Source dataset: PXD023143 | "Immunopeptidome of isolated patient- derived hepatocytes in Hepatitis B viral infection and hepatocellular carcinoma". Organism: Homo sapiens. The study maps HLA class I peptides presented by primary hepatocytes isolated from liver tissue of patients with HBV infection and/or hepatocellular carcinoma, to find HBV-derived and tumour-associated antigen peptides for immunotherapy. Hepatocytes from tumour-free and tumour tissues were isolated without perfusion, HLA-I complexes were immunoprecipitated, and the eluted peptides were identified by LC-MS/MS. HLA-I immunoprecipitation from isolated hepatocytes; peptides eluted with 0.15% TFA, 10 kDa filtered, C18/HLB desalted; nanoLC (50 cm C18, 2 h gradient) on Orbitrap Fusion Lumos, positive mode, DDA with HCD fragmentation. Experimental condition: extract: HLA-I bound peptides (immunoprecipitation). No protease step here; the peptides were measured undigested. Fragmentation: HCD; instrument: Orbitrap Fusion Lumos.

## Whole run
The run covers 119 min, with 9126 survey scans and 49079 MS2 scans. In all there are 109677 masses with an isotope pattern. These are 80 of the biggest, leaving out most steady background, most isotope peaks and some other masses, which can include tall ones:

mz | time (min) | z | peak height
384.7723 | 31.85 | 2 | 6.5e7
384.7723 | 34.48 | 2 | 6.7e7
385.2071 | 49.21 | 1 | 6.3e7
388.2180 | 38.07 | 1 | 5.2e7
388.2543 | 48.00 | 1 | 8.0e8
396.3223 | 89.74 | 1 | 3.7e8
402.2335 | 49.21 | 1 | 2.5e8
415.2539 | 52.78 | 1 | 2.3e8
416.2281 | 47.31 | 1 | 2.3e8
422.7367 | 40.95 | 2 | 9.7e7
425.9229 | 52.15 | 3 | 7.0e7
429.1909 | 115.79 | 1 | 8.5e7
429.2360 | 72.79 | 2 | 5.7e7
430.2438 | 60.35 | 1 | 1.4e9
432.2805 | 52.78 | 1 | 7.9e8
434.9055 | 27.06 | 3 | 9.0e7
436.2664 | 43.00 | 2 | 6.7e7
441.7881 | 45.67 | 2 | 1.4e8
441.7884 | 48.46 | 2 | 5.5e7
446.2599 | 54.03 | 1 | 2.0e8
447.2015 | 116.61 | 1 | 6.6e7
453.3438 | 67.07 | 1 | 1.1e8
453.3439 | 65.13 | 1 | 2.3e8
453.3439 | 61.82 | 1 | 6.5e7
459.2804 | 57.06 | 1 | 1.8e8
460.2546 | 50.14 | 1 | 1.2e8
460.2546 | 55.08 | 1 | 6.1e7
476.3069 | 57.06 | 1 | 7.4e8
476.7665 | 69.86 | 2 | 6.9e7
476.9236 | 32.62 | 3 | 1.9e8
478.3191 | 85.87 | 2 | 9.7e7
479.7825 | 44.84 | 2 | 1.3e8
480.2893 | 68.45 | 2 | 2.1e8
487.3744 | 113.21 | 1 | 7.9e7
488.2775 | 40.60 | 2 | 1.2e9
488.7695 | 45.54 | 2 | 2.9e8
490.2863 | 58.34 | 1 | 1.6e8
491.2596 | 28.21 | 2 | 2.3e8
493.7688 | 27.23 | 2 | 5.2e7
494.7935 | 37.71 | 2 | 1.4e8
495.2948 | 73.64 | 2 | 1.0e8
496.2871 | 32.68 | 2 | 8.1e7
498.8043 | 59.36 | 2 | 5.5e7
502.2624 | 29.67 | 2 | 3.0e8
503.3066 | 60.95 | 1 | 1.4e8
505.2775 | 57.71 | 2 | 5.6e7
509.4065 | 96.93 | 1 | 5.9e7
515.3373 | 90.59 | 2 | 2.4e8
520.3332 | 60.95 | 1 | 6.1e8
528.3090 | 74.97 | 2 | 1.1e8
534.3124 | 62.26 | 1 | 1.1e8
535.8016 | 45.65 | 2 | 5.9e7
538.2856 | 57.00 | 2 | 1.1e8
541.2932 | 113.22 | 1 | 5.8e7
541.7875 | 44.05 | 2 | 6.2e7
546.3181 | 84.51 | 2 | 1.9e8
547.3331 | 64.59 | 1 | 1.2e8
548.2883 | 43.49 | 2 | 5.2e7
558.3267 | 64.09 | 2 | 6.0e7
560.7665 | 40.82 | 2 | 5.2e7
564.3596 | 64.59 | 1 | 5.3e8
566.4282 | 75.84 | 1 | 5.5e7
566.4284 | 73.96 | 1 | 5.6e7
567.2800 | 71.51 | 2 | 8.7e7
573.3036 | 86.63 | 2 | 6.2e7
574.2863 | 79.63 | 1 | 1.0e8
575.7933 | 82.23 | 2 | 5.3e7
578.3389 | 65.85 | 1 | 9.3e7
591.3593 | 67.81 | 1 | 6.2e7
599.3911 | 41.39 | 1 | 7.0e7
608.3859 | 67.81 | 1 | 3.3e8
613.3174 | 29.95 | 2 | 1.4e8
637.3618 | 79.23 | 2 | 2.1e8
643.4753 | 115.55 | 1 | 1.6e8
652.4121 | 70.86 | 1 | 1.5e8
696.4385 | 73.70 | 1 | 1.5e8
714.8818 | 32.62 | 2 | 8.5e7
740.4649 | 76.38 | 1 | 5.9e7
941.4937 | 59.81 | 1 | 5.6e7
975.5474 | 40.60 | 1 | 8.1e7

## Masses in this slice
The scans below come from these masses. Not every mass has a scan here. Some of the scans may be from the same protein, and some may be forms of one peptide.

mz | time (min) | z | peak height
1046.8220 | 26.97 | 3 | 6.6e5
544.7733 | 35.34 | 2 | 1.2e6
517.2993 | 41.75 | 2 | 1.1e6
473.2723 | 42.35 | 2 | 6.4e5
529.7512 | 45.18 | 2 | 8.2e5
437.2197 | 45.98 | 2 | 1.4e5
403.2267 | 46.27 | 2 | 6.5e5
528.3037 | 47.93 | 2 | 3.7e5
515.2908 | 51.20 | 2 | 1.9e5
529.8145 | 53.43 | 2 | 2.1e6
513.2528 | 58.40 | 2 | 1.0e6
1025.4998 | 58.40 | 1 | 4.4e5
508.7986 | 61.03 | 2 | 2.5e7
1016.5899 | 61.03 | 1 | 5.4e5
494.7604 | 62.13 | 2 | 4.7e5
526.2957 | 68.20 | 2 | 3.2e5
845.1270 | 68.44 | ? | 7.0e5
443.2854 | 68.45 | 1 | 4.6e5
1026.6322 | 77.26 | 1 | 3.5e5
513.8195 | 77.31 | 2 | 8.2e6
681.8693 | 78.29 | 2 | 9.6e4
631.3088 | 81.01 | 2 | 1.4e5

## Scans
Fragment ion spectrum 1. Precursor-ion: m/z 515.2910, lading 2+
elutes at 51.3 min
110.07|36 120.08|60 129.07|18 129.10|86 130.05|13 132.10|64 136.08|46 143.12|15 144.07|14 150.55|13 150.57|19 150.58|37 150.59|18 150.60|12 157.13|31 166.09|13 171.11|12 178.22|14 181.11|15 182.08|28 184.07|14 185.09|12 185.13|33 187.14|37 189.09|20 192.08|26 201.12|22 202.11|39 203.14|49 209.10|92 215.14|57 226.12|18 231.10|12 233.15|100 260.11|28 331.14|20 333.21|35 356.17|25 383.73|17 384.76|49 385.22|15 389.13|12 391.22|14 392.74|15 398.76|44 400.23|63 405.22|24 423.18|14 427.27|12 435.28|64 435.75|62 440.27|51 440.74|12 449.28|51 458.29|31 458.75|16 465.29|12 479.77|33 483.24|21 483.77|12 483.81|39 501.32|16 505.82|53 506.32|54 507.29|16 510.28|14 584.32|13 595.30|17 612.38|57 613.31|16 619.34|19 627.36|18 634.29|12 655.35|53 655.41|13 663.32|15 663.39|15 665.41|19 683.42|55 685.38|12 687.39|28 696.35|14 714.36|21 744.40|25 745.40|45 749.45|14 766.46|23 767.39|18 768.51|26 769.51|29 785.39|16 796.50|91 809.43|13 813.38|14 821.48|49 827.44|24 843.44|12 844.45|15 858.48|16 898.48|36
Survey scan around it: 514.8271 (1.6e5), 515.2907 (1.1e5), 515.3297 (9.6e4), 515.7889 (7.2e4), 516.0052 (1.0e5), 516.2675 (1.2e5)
Candidates, best first:
1) AHFKETLAL: 99%
From: G2/mitotic-specific cyclin-B3 (CCNB3, Q8WWL7) (or a close relative)
Annotated peaks:
- Imm-H, 110.07
- Imm-F, 120.08
- y1, 132.10
- a2, 181.11
- y2-H2O, 185.13
- y2, 203.14
- b2, 209.10
- b3, 356.17
- b7-H2O(2+), 405.22
- b8-H2O(2+), 440.74
- y8(2+), 479.77
- b5-H2O, 595.30
- b5, 613.31
- b6-H2O, 696.35
- b6, 714.36
- b7-H2O, 809.43
- y7, 821.48
- b7, 827.44
- b8, 898.48

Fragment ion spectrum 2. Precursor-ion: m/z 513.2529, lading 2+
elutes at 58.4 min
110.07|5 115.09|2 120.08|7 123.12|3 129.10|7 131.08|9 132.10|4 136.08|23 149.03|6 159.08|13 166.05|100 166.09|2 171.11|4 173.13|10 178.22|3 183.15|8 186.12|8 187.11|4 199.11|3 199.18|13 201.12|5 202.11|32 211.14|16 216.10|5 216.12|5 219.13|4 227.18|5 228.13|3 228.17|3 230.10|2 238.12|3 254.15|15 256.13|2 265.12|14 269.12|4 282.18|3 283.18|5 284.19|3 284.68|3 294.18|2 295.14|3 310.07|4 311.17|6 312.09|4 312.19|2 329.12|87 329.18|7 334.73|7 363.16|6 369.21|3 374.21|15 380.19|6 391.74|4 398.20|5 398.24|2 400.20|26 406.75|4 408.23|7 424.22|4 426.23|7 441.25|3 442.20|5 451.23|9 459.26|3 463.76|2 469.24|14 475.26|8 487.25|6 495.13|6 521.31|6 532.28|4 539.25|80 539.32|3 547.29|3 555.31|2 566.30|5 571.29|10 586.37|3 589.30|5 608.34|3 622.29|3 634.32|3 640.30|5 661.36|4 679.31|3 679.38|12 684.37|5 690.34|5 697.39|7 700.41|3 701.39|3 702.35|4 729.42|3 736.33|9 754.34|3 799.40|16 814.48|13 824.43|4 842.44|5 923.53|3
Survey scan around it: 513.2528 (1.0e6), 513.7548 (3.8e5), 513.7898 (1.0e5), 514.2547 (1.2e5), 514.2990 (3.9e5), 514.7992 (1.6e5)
Candidates, best first:
1) ASLGGTPLYM(ox): 99%
From: Alanine--glyoxylate aminotransferase (AGXT, P21549)
Annotated peaks:
- a2, 131.08
- Imm-Y, 136.08
- b2, 159.08
- y1, 166.05
- int LG, 171.11
- int SL-CO, 173.13
- int PL-CO, 183.15
- int TP, 199.11
- int SL, 201.12
- int PL, 211.14
- int GGT, 216.10
- int LGG, 228.13
- int GTP-H2O, 238.12
- b3-H2O, 254.15
- int GTP, 256.13
- y2-CH4SO, 265.12
- int TPL-H2O, 294.18
- b4-H2O, 311.17
- int TPL, 312.19
- y2, 329.12
- b4, 329.18
- int GTPL, 369.21
- int PLY, 374.21
- y3, 442.20
- a6, 459.26
- b6-H2O, 469.24
- y4-CH4SO, 475.26
- b6, 487.25
- y4, 539.25
- b7-H2O, 566.30
- y5-H2O, 622.29
- y5, 640.30
- y6-H2O, 679.31
- b8-H2O, 679.38
- y7-CH4SO, 690.34
- b8, 697.39
- y7-H2O, 736.33
- y7, 754.34
- b9-H2O, 842.44

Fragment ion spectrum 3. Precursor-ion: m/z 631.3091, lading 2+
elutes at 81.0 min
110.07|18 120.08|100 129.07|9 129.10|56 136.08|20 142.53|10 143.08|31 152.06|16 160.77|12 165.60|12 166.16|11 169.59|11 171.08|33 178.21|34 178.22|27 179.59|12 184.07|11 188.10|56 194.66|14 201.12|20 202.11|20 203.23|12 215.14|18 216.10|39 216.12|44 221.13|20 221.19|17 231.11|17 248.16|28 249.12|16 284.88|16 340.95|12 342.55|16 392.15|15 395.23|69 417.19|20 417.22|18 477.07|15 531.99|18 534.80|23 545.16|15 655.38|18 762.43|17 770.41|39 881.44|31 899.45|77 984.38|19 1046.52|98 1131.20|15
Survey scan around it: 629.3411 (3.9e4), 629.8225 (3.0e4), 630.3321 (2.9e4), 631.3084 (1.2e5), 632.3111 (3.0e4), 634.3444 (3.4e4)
Candidates, best first:
1) NTFEDFLFTK: 99%
From: Protein MON2 homolog (MON2, Q7Z3U7)
Annotated peaks:
- Imm-F, 120.08
- y1-H2O, 129.10
- a2, 188.10
- b2, 216.10
- int TF-CO, 221.13
- int TF-H2O, 231.11
- y2, 248.16
- int TF, 249.12
- int FED, 392.15
- y3, 395.23
- y5, 655.38
- y6, 770.41
- y7-H2O, 881.44
- y7, 899.45
- y8, 1046.52

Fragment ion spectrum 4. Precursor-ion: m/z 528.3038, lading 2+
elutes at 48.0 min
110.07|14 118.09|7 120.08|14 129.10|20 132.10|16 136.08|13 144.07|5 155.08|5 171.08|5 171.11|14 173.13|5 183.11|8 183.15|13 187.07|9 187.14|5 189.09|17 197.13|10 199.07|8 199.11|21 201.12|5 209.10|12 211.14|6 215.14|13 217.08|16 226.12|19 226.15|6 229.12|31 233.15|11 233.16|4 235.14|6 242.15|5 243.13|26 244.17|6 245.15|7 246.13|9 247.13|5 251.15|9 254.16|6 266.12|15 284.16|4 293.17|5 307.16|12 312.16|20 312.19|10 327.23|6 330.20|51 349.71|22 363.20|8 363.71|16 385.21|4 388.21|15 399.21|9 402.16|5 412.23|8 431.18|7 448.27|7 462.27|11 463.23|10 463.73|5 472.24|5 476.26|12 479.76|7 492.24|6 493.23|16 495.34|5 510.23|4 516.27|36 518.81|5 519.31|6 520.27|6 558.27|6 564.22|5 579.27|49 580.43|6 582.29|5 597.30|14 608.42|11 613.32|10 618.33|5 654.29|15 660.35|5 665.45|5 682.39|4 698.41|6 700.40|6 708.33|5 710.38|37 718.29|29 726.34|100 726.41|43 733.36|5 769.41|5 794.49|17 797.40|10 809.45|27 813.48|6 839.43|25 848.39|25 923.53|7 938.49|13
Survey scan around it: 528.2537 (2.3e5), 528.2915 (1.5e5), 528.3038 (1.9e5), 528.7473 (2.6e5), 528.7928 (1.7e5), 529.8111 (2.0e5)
Candidates, best first:
1) IHHQPLPTL: 99%
From: Nuclear receptor subfamily 1 group I member 3 (NR1I3, Q14994)
Annotated peaks:
- Imm-H, 110.07
- y1, 132.10
- y2-H2O, 215.14
- y2, 233.15
- b2, 251.15
- b5(2+), 307.16
- y3-H2O, 312.19
- y3, 330.20
- b6(2+), 363.71
- b3, 388.21
- b7(2+), 412.23
- int HQPL, 476.26
- b4, 516.27
- b5, 613.32
- a6, 698.41
- b6, 726.41

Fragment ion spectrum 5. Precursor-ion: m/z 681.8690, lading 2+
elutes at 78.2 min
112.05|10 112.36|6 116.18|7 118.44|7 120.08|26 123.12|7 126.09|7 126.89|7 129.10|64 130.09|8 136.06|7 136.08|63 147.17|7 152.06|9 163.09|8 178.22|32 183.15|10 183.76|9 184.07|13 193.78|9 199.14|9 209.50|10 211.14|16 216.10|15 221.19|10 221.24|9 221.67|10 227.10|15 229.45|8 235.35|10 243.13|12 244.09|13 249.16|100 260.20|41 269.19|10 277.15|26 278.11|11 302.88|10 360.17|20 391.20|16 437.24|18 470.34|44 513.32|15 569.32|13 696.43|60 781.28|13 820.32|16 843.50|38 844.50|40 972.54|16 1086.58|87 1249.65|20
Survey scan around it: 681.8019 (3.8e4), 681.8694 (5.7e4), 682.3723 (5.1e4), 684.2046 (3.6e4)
Candidates, best first:
1) LYNEFPEPIKL: 99%
From: Ras-related protein Rab-7a (RAB7A, P51149)
Annotated peaks:
- Imm-F, 120.08
- Imm-Y, 136.08
- int PI-CO, 183.15
- int PI, 211.14
- int NE-CO, 216.10
- int PE, 227.10
- int NE, 244.09
- a2, 249.16
- y2, 260.20
- b2, 277.15
- int YN, 278.11
- b3, 391.20
- int PEPI, 437.24
- y4, 470.34
- y6, 696.43
- y7, 843.50
- y7 M+1, 844.50
- y8, 972.54
- y9, 1086.58
- y10, 1249.65

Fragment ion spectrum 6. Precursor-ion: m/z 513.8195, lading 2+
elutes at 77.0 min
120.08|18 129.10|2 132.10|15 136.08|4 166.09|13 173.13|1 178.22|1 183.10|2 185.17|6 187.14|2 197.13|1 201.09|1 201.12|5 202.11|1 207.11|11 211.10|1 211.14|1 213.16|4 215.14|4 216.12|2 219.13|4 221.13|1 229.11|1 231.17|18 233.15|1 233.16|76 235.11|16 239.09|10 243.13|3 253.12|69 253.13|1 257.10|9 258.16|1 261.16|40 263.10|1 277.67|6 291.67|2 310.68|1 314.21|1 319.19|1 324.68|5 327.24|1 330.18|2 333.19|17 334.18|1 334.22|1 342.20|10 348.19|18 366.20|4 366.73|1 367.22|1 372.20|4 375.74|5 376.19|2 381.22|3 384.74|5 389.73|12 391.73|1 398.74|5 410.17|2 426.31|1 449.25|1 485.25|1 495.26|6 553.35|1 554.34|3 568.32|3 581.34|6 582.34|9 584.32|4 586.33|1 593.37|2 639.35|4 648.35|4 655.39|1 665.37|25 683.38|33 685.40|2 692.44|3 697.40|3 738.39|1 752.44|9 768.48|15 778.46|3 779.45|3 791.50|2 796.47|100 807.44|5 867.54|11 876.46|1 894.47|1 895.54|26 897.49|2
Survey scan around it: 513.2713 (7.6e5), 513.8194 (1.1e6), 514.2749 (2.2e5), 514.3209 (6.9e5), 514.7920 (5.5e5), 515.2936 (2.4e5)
Candidates, best first:
1) TRNPLTLVI: 98%
From: Alanine--glyoxylate aminotransferase (AGXT, P21549)
Annotated peaks:
- y1, 132.10
- y2-H2O, 213.16
- y2, 231.17
- b2, 258.16
- b5(2+), 291.67
- int TLV, 314.21
- b6-H2O(2+), 333.19
- b6(2+), 342.20
- b3, 372.20
- b7-H2O(2+), 389.73
- b7(2+), 398.74
- a5, 554.34
- b5, 582.34
- a6, 655.39
- b6-H2O, 665.37
- b6, 683.38
- a7, 768.48
- b7-H2O, 778.46
- b7-NH3, 779.45
- b7, 796.47
- a8, 867.54
- b8, 895.54
Likely also present: AYVVKVFSL (2+, m/z 513.31): y2 219.13, b2 235.11, y3 366.20, y5 593.37, y6 692.44, y7 791.50

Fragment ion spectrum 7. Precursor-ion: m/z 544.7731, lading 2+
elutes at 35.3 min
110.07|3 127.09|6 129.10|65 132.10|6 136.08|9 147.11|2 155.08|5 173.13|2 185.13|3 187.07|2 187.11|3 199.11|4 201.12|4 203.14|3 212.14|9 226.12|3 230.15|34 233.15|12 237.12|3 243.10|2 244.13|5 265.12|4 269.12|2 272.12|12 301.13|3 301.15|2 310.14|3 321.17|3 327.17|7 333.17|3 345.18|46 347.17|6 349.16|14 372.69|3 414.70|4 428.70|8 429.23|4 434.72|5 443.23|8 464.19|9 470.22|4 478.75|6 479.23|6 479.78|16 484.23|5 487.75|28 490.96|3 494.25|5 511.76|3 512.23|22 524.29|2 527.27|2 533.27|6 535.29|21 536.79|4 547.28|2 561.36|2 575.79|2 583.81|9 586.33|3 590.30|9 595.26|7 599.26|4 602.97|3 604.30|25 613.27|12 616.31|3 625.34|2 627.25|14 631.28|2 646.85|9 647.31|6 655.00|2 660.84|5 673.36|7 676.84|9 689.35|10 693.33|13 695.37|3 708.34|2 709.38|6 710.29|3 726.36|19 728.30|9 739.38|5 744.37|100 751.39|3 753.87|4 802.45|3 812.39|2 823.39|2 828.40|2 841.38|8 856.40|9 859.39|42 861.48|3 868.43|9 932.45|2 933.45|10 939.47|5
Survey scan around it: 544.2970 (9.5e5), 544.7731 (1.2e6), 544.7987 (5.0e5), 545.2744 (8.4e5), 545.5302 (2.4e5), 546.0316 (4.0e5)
Candidates, best first:
1) TKDPGGHYTL: 99%
From: Alanine--glyoxylate aminotransferase (AGXT, P21549)
Annotated peaks:
- Imm-H, 110.07
- int PG-CO, 127.09
- y1, 132.10
- Imm-Y, 136.08
- int PG, 155.08
- b2-H2O, 212.14
- b2, 230.15
- y2, 233.15
- int YT-CO, 237.12
- int KD, 244.13
- int YT, 265.12
- int HY, 301.13
- b3-H2O, 327.17
- b3, 345.18
- b7(2+), 347.17
- int PGGH, 349.16
- y7(2+), 372.69
- b8(2+), 428.70
- b9-H2O(2+), 470.22
- b9(2+), 479.23
- y9(2+), 494.25
- int PGGHY, 512.23
- y4, 533.27
- int PGGHYT, 613.27
- y6, 647.31
- b7, 693.33
- y7-H2O, 726.36
- y7, 744.37
- a8, 828.40
- y8-H2O, 841.38
- b8, 856.40
- y8, 859.39

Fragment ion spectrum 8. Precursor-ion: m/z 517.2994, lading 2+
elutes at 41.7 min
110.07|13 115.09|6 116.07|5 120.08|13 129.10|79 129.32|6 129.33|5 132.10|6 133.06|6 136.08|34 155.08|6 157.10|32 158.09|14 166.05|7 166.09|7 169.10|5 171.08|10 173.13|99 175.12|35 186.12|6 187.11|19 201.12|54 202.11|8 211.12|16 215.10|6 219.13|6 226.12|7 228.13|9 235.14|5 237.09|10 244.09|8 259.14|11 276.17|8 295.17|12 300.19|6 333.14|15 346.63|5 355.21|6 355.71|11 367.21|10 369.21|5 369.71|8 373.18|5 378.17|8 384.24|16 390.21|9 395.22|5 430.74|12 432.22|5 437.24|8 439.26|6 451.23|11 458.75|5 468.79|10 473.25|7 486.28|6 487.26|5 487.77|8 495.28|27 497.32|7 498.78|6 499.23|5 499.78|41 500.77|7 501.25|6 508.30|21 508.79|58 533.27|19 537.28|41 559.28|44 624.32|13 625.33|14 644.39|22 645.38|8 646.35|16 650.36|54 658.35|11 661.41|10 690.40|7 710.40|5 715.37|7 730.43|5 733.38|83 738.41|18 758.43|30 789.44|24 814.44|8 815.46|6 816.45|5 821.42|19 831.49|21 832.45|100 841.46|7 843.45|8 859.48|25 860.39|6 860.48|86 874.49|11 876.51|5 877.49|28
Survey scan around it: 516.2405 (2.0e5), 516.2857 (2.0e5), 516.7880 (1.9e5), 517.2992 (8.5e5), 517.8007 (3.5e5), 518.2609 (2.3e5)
Candidates, best first:
1) GVARIFNTR: 99%
From: Protein MON2 homolog (MON2, Q7Z3U7)
Annotated peaks:
- Imm-F, 120.08
- a2, 129.10
- b2, 157.10
- y1-NH3, 158.09
- y1, 175.12
- b3, 228.13
- y2-NH3, 259.14
- y2, 276.17
- b4-NH3, 367.21
- y3-NH3, 373.18
- b4, 384.24
- y3, 390.21
- y6-NH3(2+), 395.22
- y7-NH3(2+), 430.74
- y7(2+), 439.26
- b5, 497.32
- precursor-H2O(2+), 508.30
- precursor-NH3(2+), 508.79
- y4, 537.28
- b6, 644.39
- y5, 650.36
- a7, 730.43
- b7, 758.43
- y6-NH3, 789.44
- a8, 831.49
- b8-H2O, 841.46
- b8, 859.48
- y7-NH3, 860.48

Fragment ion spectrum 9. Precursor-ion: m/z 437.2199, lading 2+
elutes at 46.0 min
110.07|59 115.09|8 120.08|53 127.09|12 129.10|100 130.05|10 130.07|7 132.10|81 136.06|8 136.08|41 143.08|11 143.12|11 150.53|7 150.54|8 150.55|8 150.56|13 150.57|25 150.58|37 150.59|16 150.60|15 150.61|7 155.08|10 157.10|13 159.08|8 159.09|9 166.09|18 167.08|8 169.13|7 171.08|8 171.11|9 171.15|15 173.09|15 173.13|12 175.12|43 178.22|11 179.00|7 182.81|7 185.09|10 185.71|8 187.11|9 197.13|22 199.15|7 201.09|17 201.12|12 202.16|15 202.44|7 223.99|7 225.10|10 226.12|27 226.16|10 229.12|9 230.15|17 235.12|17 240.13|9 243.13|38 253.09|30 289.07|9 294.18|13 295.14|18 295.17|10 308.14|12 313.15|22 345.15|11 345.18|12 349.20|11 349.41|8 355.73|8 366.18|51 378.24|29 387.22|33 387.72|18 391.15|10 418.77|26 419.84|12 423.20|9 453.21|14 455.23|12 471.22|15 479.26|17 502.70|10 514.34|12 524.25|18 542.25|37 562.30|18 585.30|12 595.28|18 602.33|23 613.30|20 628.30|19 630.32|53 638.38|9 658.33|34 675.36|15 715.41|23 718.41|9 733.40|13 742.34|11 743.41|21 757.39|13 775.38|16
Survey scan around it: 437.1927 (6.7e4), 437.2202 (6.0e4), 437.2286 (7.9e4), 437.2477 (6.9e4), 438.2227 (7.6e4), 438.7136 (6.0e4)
Candidates, best first:
1) SPQSAAAEL: 90%
From: Forkhead box protein C1 (FOXC1, Q12948)
Annotated peaks:
- y1, 132.10
- a2, 157.10
- b2-H2O, 167.08
- b2, 185.09
- y2-H2O, 243.13
- b3-H2O, 295.14
- b3, 313.15
- b5-H2O, 453.21
- b5, 471.22
- b6-H2O, 524.25
- b6, 542.25
- a7, 585.30
- b7-H2O, 595.28
- b7, 613.30
- b8, 742.34

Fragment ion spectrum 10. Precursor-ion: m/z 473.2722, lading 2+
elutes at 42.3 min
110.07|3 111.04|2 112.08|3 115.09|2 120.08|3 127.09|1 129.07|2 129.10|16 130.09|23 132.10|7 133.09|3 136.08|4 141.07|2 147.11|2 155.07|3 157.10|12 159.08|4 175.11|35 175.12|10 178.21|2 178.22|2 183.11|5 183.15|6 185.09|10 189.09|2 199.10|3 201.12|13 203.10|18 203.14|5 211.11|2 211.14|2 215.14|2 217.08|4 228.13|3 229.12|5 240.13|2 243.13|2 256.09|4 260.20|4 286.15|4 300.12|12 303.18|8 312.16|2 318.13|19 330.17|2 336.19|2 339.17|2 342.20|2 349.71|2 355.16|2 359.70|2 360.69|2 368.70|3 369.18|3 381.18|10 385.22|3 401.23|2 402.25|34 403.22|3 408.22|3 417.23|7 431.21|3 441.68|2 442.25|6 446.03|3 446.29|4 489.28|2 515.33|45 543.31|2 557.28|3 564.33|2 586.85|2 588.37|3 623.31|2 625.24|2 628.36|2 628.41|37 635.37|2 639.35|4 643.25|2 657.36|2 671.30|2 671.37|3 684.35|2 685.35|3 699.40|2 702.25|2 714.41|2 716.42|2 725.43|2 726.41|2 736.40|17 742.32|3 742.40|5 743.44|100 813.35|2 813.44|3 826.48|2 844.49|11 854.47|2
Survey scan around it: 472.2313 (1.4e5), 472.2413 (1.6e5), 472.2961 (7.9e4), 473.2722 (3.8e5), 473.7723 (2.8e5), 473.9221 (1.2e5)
Candidates, best first:
1) TTDLIVQR: 99%
From: Ethanolamine-phosphate cytidylyltransferase (PCYT2, Q99447)
Annotated peaks:
- a2, 175.11
- y1, 175.12
- b2-H2O, 185.09
- int TD-CO, 189.09
- int DL-CO, 201.12
- b2, 203.10
- int TD, 217.08
- int VQ, 228.13
- int DL, 229.12
- y2-NH3, 286.15
- b3-H2O, 300.12
- y2, 303.18
- int TDL-H2O, 312.16
- b3, 318.13
- int TDL, 330.17
- int DLI, 342.20
- y3-NH3, 385.22
- y3, 402.25
- a4, 403.22
- b4, 431.21
- y4, 515.33
- y5, 628.41
- y6-H2O, 725.43
- y6-NH3, 726.41
- y6, 743.44
- y7-H2O, 826.48
- y7, 844.49

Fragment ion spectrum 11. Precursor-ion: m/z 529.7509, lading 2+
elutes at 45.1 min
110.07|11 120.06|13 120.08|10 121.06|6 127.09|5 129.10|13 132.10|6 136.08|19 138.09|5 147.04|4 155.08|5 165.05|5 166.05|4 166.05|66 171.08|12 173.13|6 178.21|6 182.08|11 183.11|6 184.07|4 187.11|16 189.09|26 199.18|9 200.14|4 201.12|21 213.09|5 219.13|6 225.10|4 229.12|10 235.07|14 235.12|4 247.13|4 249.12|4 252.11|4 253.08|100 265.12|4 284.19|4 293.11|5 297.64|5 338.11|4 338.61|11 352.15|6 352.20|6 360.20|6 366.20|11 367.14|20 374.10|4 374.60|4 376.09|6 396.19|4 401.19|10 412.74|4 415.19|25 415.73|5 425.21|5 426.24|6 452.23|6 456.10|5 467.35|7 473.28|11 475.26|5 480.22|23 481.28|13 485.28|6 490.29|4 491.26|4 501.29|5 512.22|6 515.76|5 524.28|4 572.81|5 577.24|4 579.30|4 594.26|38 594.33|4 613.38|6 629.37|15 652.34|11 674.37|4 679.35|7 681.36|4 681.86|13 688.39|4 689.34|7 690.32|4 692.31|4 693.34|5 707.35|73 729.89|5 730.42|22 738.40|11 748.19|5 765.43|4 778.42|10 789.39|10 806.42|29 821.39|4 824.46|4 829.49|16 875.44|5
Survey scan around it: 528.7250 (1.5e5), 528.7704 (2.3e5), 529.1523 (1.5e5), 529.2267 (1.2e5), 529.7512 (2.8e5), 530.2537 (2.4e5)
Candidates, best first:
1) DHNINLVSM(ox): 90%
2) DNHINLVSM(ox): 5%
From: Rho GTPase-activating protein 5 (ARHGAP5, Q13017)
Annotated peaks (top candidate):
- Imm-H, 110.07
- y1, 166.05
- int VS, 187.11
- y2-CH4SO, 189.09
- a2, 225.10
- y2-H2O, 235.07
- int HN, 252.11
- y2, 253.08
- b5(2+), 297.64
- y3, 352.15
- b3, 367.14
- a4, 452.23
- b4, 480.22
- b5-NH3, 577.24
- b5, 594.26
- a6, 679.35
- b6-H2O, 689.34
- b6-NH3, 690.32
- b6, 707.35
- a7, 778.42
- b7-NH3, 789.39
- b7, 806.42
- b8-H2O, 875.44
Likely also present: EVVTGVIGQR (2+, m/z 529.30): b2 229.12, y3 360.20, y4 473.28, y6 629.37, y7 730.42, y8 829.49

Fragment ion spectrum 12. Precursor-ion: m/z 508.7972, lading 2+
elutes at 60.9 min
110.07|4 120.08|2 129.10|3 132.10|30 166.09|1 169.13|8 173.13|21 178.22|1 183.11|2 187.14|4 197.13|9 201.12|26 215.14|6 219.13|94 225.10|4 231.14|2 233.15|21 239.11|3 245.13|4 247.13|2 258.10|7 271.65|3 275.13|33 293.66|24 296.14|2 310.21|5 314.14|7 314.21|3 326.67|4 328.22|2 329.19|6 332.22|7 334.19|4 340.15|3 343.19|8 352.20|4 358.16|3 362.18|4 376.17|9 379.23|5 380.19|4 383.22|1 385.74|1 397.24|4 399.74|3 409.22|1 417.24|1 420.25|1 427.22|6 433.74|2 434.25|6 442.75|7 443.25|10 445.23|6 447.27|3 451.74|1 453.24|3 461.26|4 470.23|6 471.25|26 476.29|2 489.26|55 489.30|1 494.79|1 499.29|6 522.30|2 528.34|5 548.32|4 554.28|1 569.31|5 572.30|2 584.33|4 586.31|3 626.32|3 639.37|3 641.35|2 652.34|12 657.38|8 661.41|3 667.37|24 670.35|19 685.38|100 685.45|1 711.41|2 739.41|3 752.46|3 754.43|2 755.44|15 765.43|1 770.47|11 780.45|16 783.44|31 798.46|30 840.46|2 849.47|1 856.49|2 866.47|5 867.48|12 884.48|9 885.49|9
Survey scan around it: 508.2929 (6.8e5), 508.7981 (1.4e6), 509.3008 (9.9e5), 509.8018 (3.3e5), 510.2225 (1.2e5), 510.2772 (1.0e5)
Candidates, best first:
1) HHTIPVISL: 99%
From: Alanine--glyoxylate aminotransferase (AGXT, P21549)
Annotated peaks:
- Imm-H, 110.07
- y1, 132.10
- int PV-CO, 169.13
- int TI-CO, 187.14
- int PV, 197.13
- y2-H2O, 201.12
- int TI, 215.14
- y2, 219.13
- int HT, 239.11
- b4(2+), 245.13
- a2, 247.13
- b2, 275.13
- b5(2+), 293.66
- int IPV, 310.21
- y3-H2O, 314.21
- y3, 332.22
- b6-H2O(2+), 334.19
- b6(2+), 343.19
- int HTI, 352.20
- b3-H2O, 358.16
- b3, 376.17
- int PVIS, 397.24
- b7(2+), 399.74
- b8-H2O(2+), 434.25
- b8(2+), 443.25
- a4, 461.26
- b4-H2O, 471.25
- b4, 489.26
- y5, 528.34
- b5, 586.31
- a6, 657.38
- b6-H2O, 667.37
- b6, 685.38
- a7, 770.47
- b7-H2O, 780.45
- b7, 798.46
- b8-H2O, 867.48
- b8, 885.49

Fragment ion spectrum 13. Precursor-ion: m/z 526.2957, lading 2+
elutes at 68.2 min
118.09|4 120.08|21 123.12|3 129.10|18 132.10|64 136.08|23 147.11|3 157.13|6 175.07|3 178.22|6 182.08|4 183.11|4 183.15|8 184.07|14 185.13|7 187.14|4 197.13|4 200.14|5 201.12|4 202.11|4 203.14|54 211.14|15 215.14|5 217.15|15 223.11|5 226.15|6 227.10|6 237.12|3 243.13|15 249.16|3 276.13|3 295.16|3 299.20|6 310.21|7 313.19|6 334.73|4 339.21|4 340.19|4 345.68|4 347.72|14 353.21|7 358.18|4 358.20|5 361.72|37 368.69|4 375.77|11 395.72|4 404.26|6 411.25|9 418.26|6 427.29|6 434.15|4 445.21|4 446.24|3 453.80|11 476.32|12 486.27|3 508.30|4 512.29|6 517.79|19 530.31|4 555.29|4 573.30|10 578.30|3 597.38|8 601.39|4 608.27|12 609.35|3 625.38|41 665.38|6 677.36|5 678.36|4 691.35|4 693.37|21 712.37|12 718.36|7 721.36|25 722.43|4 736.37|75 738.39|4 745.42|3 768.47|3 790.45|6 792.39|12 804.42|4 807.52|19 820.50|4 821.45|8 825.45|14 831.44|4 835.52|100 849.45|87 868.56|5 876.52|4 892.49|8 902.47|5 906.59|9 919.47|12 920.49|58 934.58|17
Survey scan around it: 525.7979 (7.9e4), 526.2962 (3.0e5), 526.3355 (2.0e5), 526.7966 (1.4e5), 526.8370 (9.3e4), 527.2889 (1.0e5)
Candidates, best first:
1) KPPYSYIAL: 99%
From: Forkhead box protein C1 (FOXC1, Q12948) (or a close relative)
Annotated peaks:
- y1, 132.10
- Imm-Y, 136.08
- y2-H2O, 185.13
- y2, 203.14
- b2, 226.15
- int PPY, 358.18
- b6(2+), 368.69
- int PPYS, 445.21
- b4, 486.27
- b5-H2O, 555.29
- b5, 573.30
- int PPYSY, 608.27
- b6-H2O, 718.36
- int PPYSYI, 721.36
- b6, 736.37
- b7-H2O, 831.44
- b7, 849.45
- a8, 892.49
- b8-H2O, 902.47
- b8, 920.49

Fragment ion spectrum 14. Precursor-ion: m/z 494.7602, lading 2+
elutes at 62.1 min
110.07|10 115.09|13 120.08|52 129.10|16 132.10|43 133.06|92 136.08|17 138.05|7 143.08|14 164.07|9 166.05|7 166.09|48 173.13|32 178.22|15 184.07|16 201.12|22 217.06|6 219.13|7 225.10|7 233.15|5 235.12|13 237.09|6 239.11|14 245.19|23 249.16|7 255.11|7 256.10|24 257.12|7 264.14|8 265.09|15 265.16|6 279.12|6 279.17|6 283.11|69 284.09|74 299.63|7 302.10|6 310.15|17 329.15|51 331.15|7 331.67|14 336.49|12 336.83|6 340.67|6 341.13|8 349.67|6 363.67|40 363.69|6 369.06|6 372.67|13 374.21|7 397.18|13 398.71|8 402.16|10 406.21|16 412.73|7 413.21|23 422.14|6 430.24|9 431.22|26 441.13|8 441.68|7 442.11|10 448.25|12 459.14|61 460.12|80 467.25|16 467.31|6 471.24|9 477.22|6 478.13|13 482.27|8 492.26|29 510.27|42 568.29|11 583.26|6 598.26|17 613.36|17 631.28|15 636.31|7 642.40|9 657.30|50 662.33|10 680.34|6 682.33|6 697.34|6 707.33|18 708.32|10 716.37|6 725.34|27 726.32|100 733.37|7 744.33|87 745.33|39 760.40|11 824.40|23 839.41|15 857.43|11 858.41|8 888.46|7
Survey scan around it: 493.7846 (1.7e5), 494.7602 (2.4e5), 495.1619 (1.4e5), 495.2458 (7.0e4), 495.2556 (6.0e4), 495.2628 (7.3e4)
Candidates, best first:
1) THASIM(ox)SLL: 99%
From: Adenosine receptor A3 (ADORA3, P0DMS8)
Annotated peaks:
- Imm-H, 110.07
- y1, 132.10
- b2, 239.11
- y2, 245.19
- b3, 310.15
- b6(2+), 329.15
- b7-H2O(2+), 363.67
- b7(2+), 372.67
- b4, 397.18
- a5, 482.27
- b5-H2O, 492.26
- b5, 510.27
- b6, 657.30
- b7-CH4SO, 680.34
- b7-H2O, 726.32
- b7, 744.33
- b8-H2O, 839.41
- b8, 857.43

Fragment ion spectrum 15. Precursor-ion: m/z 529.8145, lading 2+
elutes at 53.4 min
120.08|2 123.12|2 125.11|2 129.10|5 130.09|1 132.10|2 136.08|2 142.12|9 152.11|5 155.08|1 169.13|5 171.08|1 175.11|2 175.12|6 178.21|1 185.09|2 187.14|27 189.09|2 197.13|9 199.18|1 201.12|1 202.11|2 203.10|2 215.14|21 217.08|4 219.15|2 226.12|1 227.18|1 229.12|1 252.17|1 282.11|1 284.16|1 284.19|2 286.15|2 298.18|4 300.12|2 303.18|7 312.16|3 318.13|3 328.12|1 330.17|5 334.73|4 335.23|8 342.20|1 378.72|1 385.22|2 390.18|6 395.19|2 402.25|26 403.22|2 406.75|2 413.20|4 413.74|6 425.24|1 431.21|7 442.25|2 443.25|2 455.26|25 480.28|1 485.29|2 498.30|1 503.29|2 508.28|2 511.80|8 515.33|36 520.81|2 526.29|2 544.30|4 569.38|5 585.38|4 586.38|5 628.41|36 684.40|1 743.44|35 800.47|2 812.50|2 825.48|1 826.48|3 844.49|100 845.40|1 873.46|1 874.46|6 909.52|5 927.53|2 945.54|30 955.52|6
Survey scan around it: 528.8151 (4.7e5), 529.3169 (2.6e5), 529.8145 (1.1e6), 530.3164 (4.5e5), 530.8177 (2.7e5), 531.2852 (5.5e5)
Compared with scan 10, the neutral mass is about 113.08 Da heavier. Recurring here: scan 10's y1, y2, y3, y4, y5, y6 and y7. Shifted by that mass: that scan's b3 to 431.21 (b4 here), b4 to 544.30 (b5 here).
Candidates, best first:
1) LTTDLIVQR: 99%
From: Ethanolamine-phosphate cytidylyltransferase (PCYT2, Q99447)
Annotated peaks:
- int TT-CO, 175.11
- y1, 175.12
- int TT-H2O, 185.09
- a2, 187.14
- int TD-CO, 189.09
- b2-H2O, 197.13
- int LI-CO, 199.18
- int DL-CO, 201.12
- int TT, 203.10
- b2, 215.14
- int TD, 217.08
- int LI, 227.18
- int DL, 229.12
- y2-NH3, 286.15
- b3-H2O, 298.18
- int TTD-H2O, 300.12
- y2, 303.18
- int TDL-H2O, 312.16
- int TTD, 318.13
- int TDL, 330.17
- int DLI, 342.20
- y3-NH3, 385.22
- y3, 402.25
- a4, 403.22
- b4-H2O, 413.20
- y7-H2O(2+), 413.74
- b4, 431.21
- int TDLI, 443.25
- y4-NH3, 498.30
- y4, 515.33
- precursor-H2O(2+), 520.81
- b5-H2O, 526.29
- b5, 544.30
- y5, 628.41
- y6, 743.44
- y7-H2O, 826.48
- y7, 844.49
- y8-H2O, 927.53
- y8, 945.54

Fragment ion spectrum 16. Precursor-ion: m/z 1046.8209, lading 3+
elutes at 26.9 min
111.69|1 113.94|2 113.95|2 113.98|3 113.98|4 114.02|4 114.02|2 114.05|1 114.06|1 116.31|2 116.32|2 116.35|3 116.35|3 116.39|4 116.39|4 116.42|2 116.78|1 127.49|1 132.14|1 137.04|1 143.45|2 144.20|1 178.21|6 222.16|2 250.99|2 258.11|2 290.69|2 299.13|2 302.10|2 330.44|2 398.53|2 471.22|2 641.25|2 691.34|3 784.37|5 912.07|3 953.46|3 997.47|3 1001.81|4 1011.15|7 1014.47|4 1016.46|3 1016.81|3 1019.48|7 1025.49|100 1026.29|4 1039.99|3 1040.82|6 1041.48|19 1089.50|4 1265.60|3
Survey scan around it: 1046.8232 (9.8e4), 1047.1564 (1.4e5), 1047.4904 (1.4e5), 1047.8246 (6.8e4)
Candidates, best first: no confident match

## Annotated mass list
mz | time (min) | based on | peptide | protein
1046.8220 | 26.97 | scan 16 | unlabelled | -
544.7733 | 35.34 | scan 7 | TKDPGGHYTL | AGXT
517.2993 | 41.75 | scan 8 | GVARIFNTR | MON2
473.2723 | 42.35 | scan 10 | TTDLIVQR | PCYT2
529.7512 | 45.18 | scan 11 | DHNINLVSM(ox) | ARHGAP5
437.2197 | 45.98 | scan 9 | SPQSAAAEL | FOXC1
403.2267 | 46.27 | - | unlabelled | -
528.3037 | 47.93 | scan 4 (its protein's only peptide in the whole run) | IHHQPLPTL | NR1I3 (rests on one peptide)
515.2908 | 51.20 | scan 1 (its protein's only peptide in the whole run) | AHFKETLAL | CCNB3 (or a close relative) (rests on one peptide)
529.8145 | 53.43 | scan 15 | LTTDLIVQR | PCYT2
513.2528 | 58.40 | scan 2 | ASLGGTPLYM(ox) | AGXT
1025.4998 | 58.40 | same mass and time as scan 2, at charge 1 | ASLGGTPLYM(ox) | AGXT
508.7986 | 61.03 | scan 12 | HHTIPVISL | AGXT
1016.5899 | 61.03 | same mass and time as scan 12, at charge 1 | HHTIPVISL | AGXT
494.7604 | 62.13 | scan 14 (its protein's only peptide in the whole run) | THASIM(ox)SLL | ADORA3 (rests on one peptide)
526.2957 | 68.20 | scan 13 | KPPYSYIAL | FOXC1 (or a close relative)
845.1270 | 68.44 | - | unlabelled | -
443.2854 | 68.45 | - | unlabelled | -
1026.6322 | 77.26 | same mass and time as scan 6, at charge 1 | TRNPLTLVI | AGXT
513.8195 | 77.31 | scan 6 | TRNPLTLVI | AGXT
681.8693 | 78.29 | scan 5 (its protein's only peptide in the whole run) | LYNEFPEPIKL | RAB7A (rests on one peptide)
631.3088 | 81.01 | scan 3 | NTFEDFLFTK | MON2

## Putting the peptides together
- Scans 2, 6, 7 and 12: 4 peptides of Alanine--glyoxylate aminotransferase (AGXT, P21549). These scans cover residues 70-78, 127-136, 186-195 and 261-269 of its 392 residues.
- Scans 3 and 8: 2 peptides of Protein MON2 homolog (MON2, Q7Z3U7). These scans cover residues 1121-1129 and 1495-1504 of its 1717 residues.
- Scans 9 and 13: 2 peptides of Forkhead box protein C1 (FOXC1, Q12948). These scans cover residues 78-86 and 320-328 of its 553 residues. 1 of the peptides could also come from a close relative.
- Scans 10 and 15: 2 peptides of Ethanolamine-phosphate cytidylyltransferase (PCYT2, Q99447). These scans cover residues 340-348 of its 389 residues.